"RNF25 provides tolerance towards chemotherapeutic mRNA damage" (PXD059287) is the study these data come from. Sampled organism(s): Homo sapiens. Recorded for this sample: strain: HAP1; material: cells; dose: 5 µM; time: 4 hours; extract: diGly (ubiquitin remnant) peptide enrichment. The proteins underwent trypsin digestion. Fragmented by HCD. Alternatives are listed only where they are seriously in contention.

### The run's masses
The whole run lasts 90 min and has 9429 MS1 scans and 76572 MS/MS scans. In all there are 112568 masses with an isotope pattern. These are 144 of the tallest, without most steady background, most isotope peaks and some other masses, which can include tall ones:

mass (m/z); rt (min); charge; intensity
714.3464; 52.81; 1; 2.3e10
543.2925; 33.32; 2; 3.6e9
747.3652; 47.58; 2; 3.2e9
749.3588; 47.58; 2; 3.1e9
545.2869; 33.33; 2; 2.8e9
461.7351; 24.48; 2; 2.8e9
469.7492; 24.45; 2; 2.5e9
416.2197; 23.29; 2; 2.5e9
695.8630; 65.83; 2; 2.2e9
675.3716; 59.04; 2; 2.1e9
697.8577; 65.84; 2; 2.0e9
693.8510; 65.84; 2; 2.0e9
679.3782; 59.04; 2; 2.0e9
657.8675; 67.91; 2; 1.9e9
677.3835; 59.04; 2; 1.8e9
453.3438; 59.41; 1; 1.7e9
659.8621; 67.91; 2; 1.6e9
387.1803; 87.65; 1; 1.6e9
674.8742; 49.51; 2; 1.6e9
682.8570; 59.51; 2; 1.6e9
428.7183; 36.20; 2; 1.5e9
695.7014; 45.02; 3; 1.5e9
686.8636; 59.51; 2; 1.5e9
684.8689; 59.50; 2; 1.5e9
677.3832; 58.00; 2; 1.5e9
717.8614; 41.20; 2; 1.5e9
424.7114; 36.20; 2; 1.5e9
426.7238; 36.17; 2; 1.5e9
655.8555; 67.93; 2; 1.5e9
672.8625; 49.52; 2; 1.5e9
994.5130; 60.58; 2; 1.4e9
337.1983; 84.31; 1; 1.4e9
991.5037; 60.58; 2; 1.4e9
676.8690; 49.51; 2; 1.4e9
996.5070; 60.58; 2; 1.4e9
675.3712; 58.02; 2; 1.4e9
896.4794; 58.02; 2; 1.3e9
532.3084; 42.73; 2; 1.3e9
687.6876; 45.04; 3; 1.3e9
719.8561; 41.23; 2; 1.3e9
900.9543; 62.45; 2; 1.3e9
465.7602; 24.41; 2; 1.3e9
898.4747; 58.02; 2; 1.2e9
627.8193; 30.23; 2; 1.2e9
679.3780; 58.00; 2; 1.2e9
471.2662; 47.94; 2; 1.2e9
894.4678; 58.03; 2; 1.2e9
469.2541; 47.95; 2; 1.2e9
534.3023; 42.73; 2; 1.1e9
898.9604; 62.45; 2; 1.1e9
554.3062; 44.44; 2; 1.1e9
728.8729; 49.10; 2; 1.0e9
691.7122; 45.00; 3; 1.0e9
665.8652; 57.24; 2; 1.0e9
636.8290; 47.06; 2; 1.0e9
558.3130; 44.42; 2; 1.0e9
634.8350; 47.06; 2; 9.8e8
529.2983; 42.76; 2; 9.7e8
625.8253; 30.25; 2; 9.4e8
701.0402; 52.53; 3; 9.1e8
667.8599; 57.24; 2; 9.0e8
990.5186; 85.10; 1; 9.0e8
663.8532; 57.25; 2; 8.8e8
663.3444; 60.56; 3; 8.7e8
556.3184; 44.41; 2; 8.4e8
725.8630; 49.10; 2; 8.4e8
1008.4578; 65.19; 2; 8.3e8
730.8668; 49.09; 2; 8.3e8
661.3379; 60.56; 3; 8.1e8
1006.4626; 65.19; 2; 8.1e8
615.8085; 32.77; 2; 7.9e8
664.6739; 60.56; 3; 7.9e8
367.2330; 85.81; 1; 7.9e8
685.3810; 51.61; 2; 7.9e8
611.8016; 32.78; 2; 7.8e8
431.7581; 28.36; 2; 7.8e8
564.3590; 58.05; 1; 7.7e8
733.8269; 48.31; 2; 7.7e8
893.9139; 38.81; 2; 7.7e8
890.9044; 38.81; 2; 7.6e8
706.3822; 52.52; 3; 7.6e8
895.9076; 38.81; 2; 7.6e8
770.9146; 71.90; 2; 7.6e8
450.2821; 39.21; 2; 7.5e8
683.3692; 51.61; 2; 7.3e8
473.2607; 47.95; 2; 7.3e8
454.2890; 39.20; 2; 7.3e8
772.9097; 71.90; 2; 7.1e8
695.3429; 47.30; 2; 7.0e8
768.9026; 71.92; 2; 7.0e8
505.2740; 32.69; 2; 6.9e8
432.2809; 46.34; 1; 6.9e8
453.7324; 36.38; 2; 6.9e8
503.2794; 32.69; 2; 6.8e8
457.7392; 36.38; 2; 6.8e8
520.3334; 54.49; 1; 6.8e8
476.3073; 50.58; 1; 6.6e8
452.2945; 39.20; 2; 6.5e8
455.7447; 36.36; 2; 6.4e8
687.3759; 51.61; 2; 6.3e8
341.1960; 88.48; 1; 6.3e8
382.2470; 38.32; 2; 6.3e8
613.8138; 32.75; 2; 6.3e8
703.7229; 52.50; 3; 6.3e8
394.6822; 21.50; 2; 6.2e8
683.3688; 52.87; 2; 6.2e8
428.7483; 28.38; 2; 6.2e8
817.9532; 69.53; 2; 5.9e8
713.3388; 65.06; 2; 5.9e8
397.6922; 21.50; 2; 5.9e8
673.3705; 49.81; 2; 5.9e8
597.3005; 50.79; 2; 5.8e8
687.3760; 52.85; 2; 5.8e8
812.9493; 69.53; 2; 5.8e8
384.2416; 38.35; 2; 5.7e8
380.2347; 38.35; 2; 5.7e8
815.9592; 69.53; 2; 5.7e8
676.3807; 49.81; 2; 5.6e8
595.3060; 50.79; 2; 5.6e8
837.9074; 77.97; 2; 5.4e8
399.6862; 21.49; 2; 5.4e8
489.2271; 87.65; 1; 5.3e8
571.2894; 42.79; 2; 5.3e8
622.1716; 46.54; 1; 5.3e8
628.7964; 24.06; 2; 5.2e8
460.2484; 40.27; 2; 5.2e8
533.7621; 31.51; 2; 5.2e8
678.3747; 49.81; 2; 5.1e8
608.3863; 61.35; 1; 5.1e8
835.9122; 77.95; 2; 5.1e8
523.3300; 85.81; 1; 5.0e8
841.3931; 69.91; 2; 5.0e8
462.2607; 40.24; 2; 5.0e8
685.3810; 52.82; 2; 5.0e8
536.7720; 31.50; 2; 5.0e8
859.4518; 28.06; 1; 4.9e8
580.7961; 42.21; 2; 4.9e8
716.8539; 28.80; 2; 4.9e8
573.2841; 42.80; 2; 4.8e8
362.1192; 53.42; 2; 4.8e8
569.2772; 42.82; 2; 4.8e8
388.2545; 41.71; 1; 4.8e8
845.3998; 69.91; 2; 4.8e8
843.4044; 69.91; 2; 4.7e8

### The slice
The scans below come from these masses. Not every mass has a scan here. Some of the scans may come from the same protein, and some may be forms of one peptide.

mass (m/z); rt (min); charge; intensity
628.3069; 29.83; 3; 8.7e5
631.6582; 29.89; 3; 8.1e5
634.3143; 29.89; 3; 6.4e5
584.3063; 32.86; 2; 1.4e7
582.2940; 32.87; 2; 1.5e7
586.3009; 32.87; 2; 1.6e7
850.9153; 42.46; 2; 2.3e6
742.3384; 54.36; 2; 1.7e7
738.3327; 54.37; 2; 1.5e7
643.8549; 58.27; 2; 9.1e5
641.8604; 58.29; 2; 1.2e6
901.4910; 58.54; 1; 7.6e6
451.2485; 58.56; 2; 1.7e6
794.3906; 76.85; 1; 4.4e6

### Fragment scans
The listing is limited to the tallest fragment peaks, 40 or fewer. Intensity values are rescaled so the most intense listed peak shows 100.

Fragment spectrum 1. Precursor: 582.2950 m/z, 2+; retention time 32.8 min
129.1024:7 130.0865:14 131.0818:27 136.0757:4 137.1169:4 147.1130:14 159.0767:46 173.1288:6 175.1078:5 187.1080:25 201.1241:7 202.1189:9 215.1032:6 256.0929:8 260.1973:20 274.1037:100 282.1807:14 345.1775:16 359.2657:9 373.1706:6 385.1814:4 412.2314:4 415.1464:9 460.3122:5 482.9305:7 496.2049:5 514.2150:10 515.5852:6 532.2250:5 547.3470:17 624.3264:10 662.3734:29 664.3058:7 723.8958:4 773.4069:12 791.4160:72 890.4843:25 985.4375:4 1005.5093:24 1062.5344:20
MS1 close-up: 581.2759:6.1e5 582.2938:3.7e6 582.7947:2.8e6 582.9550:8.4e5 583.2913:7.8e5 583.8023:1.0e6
Fragment matches:
- b3, 274.10
- y7, 791.42
- b2, 159.08
- y6, 662.37
- a2, 131.08
- y8, 890.48
- internal DV-CO, 187.11
- y9, 1005.51
- y10, 1062.53
- y2, 260.20
- y5, 547.35
- a4, 345.18
- y1, 147.11
- y1-NH3, 130.09
- y7-H2O, 773.41
- y3, 359.27
- b3-H2O, 256.09
- internal TV, 201.12
- y1-H2O, 129.10
- b4, 373.17
- internal DV, 215.10
- internal TV-CO, 173.13
- y4, 460.31
Matches:
- TGDVEDSTVLK: 99%

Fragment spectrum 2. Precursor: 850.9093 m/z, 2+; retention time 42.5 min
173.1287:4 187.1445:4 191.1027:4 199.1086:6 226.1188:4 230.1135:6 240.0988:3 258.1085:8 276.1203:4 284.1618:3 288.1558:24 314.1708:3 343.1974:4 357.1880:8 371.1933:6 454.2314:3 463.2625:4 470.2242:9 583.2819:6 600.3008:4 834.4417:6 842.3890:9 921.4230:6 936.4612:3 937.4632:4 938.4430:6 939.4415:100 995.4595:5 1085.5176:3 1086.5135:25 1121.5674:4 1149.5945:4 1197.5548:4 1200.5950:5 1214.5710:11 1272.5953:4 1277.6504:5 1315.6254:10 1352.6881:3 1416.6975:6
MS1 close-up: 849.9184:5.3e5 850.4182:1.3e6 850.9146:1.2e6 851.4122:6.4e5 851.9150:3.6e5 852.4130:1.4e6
Fragment matches: nothing assigned
Matches: no peptide assigned

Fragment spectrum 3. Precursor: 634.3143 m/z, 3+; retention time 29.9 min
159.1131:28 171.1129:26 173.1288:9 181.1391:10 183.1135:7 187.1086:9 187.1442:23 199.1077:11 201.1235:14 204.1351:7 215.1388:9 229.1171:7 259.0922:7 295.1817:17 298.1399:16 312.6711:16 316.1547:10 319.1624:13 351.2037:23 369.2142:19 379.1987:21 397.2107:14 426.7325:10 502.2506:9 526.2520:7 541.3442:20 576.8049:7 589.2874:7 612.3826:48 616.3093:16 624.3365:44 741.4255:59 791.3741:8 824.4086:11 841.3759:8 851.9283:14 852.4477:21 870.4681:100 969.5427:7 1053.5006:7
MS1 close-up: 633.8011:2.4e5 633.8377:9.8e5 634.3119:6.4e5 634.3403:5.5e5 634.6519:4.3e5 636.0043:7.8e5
Fragment matches:
- y6, 624.34
- a2, 171.11
- y6 2+, 312.67
- y17 2+, 851.93
- b2, 199.11
- y8, 824.41
- y11, 1053.50
Matches:
- TPPDSVK(+8.01)DASAAEPAAAER(+10.01): 25%

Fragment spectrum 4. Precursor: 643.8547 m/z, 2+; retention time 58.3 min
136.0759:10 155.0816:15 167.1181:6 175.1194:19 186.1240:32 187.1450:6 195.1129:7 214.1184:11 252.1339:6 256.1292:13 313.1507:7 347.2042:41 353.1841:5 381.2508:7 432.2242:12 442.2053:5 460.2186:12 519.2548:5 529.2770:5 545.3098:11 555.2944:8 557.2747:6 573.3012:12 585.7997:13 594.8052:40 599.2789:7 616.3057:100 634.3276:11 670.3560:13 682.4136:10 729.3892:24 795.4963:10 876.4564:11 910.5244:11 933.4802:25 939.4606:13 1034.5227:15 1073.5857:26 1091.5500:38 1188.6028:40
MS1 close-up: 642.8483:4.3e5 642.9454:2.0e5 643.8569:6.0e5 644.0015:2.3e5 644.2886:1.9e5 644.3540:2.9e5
Fragment matches:
- a2, 186.12
- y9, 1073.59
- b2, 214.12
- y8, 910.52
- immonium Y, 136.08
- y6, 682.41
- y7, 795.50
- y3, 381.25
- y1-H2O, 167.12
Matches:
- NVYDLTSIPVR(+10.01): 80%

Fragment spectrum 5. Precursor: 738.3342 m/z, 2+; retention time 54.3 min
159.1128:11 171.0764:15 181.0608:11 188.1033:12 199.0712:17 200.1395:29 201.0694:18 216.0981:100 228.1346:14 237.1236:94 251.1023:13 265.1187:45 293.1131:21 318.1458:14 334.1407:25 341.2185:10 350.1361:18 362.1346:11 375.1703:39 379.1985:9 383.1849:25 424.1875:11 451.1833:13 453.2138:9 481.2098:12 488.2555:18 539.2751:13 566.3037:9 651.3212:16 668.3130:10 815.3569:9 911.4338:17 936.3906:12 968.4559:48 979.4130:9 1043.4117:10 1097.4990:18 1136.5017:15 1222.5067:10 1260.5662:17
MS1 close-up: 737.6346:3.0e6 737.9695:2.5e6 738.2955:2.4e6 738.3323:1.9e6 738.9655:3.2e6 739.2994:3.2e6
Fragment matches:
- b2, 216.10
- y7, 968.46
- y2, 375.17
- y8, 1097.50
- internal YEG, 350.14
- y3, 488.26
- b2-NH3, 199.07
- y6, 911.43
- y9, 1260.57
- y4, 651.32
- internal GPY, 318.15
- a2, 188.10
- internal GPYY, 481.21
- internal PYY, 424.19
- b3-NH3, 362.13
Matches:
- TNYEGPYYIC[+125.0477]K: 90%

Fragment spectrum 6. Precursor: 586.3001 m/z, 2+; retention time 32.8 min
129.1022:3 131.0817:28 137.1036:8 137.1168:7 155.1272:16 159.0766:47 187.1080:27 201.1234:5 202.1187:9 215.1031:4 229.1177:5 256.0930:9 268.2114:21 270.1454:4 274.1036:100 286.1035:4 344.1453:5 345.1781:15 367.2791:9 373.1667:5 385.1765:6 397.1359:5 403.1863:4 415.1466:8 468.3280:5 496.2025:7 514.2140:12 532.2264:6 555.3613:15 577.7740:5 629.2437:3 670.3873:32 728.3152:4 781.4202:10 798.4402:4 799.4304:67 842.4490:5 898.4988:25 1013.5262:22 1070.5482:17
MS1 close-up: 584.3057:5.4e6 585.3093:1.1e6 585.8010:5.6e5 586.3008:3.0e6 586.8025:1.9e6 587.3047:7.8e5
Compared with scan 1, this peptide measures about 8.01 Da heavier. Shared peaks include scan 1's b2 and b3. Shifted by that mass: that scan's y1 to 155.13, y2 to 268.21, y3 to 367.28, y4 to 468.33, y5 to 555.36.
Fragment matches:
- b3, 274.10
- y7, 799.43
- b2, 159.08
- y6, 670.39
- a2, 131.08
- internal DV-CO, 187.11
- y8, 898.50
- y9, 1013.53
- y2, 268.21
- y10, 1070.55
- y1, 155.13
- y5, 555.36
- y7-H2O, 781.42
- y3, 367.28
- b3-H2O, 256.09
- y1-H2O, 137.12
- internal VE, 229.12
- internal TV, 201.12
- y4, 468.33
- internal DVE, 344.15
- internal DV, 215.10
- internal DSTV, 403.19
Matches:
- TGDVEDSTVLK(+8.01): 99%

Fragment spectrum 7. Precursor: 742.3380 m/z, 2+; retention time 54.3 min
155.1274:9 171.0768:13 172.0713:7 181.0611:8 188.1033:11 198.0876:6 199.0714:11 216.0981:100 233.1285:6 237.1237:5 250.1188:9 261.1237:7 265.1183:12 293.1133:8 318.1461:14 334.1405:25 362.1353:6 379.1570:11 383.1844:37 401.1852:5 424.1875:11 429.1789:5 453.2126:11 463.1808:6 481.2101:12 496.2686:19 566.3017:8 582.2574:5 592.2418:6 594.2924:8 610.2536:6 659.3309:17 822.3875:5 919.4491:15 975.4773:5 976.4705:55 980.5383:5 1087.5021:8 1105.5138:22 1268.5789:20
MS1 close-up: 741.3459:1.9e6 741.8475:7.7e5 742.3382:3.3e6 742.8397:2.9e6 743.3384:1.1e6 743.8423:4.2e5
Compared with scan 5, this peptide measures about 8.01 Da heavier. Recurring here: that scan's b2. Moved by the same mass: that scan's y2 to 383.18, y3 to 496.27, y4 to 659.33, y6 to 919.45, y7 to 976.47.
Fragment matches:
- b2, 216.10
- y7, 976.47
- y2, 383.18
- y8, 1105.51
- y9, 1268.58
- y3, 496.27
- y4, 659.33
- y6, 919.45
- internal GPY, 318.15
- internal GPYY, 481.21
- internal YE-CO, 265.12
- b2-NH3, 199.07
- internal PYY, 424.19
- a2, 188.10
- y1, 155.13
- internal YE, 293.11
- y8-H2O, 1087.50
- internal PY, 261.12
- internal PY-CO, 233.13
- b3-NH3, 362.14
- b2-H2O, 198.09
Matches:
- TNYEGPYYIC[+125.0477]K[+8.0142]: 90%

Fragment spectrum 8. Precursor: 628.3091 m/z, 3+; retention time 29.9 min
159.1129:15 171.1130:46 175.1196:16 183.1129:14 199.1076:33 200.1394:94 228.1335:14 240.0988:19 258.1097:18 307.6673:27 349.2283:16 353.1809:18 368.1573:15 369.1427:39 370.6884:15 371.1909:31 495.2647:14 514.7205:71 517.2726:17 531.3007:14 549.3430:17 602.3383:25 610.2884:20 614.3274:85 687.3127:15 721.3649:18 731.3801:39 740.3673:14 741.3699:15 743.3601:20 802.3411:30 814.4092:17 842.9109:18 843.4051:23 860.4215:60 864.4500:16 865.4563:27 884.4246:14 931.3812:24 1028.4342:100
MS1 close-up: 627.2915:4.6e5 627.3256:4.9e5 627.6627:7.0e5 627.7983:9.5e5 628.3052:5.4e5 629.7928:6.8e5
Fragment matches:
- y6, 614.33
- a2, 171.11
- b2, 199.11
- y6 2+, 307.67
- y17 2+ 13C, 843.41
- y7, 743.36
- y17 2+, 842.91
- y8, 814.41
- y5, 517.27
- y1, 175.12
Matches:
- TPPDSVKDASAAEPAAAER: 90%

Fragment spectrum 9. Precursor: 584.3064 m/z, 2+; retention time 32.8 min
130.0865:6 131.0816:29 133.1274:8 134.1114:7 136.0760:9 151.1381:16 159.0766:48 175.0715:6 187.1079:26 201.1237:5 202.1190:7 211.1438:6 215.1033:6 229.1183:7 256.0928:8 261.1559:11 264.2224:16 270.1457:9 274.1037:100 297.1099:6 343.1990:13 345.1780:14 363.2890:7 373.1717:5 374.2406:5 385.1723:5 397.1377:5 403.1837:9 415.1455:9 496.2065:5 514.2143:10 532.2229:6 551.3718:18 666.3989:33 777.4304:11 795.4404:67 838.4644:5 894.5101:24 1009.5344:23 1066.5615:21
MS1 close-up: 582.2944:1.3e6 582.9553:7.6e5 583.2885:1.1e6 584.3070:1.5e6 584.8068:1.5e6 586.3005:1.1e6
Relative to scan 1, this peptide measures about 4.02 Da heavier. The peaks in common include that scan's b2, b3 and b4. Shifted by that mass: that scan's y1 to 151.14, y2 to 264.22, y3 to 363.29, y5 to 551.37, y6 to 666.40.
Fragment matches:
- b3, 274.10
- y7, 795.44
- b2, 159.08
- y6, 666.40
- a2, 131.08
- internal DV-CO, 187.11
- y8, 894.51
- y9, 1009.53
- y10, 1066.56
- y5, 551.37
- y2, 264.22
- y1, 151.14
- a4, 345.18
- y7-H2O, 777.43
- internal DSTV, 403.18
- b3-H2O, 256.09
- y1-H2O, 133.13
- y3, 363.29
- y1-NH3, 134.11
- internal VE, 229.12
- internal DV, 215.10
- internal TV, 201.12
- b4, 373.17
Matches:
- TGDVEDSTVLK(+4.03): 99%

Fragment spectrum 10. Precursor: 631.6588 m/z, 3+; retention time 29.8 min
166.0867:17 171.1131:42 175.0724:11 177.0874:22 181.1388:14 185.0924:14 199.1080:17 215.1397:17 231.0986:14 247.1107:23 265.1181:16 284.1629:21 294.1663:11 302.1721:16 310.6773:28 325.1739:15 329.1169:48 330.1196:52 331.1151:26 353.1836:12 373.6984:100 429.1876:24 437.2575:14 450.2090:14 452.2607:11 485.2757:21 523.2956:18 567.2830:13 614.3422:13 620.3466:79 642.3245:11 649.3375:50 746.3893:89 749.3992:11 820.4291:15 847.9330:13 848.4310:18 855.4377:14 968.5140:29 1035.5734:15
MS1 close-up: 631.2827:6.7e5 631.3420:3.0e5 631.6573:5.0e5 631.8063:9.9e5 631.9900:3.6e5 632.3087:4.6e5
Fragment matches:
- y6, 620.35
- a2, 171.11
- y6 2+, 310.68
- y5, 523.30
- y17 2+ 13C, 848.43
- b2, 199.11
- y8, 820.43
- y1, 181.14
- y17 2+, 847.93
- y7, 749.40
- y4, 452.26
Matches:
- TPPDSVK(+4.03)DASAAEPAAAER(+6.02): 90%

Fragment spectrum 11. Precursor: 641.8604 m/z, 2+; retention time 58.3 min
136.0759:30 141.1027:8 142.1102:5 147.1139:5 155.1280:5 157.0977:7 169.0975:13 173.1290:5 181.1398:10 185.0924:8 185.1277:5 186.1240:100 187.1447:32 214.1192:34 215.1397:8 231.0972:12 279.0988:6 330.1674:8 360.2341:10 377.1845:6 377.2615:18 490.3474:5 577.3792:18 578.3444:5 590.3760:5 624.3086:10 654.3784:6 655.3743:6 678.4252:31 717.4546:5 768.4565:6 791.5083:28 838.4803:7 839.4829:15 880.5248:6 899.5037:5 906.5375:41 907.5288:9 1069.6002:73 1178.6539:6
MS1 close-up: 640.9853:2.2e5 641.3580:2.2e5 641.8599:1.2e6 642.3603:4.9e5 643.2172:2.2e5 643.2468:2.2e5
Fragment matches:
- a2, 186.12
- y9, 1069.60
- y8, 906.54
- b2, 214.12
- internal LT-CO, 187.14
- y6, 678.43
- immonium Y, 136.08
- y7, 791.51
- y5, 577.38
- y3, 377.26
- y1, 181.14
- y3-NH3, 360.23
- internal DLT, 330.17
- internal LT, 215.14
- internal YD, 279.10
- b3, 377.18
- y4, 490.35
Matches:
- NVYDLTSIPVR(+6.02): 99%

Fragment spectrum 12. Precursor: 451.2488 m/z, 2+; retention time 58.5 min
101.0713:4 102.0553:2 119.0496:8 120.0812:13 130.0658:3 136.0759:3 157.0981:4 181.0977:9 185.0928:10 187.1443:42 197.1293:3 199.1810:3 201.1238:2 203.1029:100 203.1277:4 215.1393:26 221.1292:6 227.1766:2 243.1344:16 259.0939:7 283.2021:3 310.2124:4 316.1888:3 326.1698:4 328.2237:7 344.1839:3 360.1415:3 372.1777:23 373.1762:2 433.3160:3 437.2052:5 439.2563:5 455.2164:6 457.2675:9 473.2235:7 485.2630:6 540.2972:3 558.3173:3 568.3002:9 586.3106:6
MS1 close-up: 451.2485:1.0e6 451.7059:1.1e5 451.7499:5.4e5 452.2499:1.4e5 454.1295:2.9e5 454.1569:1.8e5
Fragment matches:
- y2, 203.10
- a2, 187.14
- b2, 215.14
- internal IEE, 372.18
- internal IE, 243.13
- y2-H2O, 185.09
- b5-H2O, 568.30
- b4, 457.27
- internal EE, 259.09
- b3, 328.22
- b5, 586.31
- internal LIEE, 485.26
- b4-H2O, 439.26
- b3-H2O, 310.21
- y3, 316.19
- b2-H2O, 197.13
- a5, 558.32
- internal LI-CO, 199.18
- internal LI, 227.18
- immonium E, 102.06
Matches:
- TLIEELPS: 99%

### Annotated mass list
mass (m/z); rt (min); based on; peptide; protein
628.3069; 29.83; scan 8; TPPDSVKDASAAEPAAAER; ZNHIT2
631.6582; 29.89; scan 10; TPPDSVK(+4.03)DASAAEPAAAER(+6.02); ZNHIT2
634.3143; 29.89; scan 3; TPPDSVK(+8.01)DASAAEPAAAER(+10.01) (only a guess); ZNHIT2, if the peptide is right
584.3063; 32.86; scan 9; TGDVEDSTVLK(+4.03); FAF1
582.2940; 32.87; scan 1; TGDVEDSTVLK; FAF1
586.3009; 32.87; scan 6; TGDVEDSTVLK(+8.01); FAF1
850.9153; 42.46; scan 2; unassigned; -
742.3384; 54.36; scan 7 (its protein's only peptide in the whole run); TNYEGPYYIC[+125.0477]K[+8.0142]; ZC3H7A (rests on one peptide)
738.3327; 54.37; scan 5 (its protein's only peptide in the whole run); TNYEGPYYIC[+125.0477]K; ZC3H7A (rests on one peptide)
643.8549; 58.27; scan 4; NVYDLTSIPVR(+10.01) (uncertain); FAF1, if the peptide is right
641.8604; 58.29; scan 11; NVYDLTSIPVR(+6.02); FAF1
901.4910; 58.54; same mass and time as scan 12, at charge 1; TLIEELPS; ZNHIT2
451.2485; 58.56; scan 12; TLIEELPS; ZNHIT2
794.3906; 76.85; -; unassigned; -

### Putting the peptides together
- Scans 1, 6, 9 and 11: 2 peptides of FAS-associated factor 1 (FAF1, Q9UNN5). These scans cover residues 147-157 and 223-233 of its 650 residues. Scan 4 may belong here too.
- Scans 8, 10 and 12: 2 peptides of Zinc finger HIT domain-containing protein 2 (ZNHIT2, Q9UHR6). These scans cover residues 161-179 and 396-403 of its 403 residues. Scan 3 may belong here too.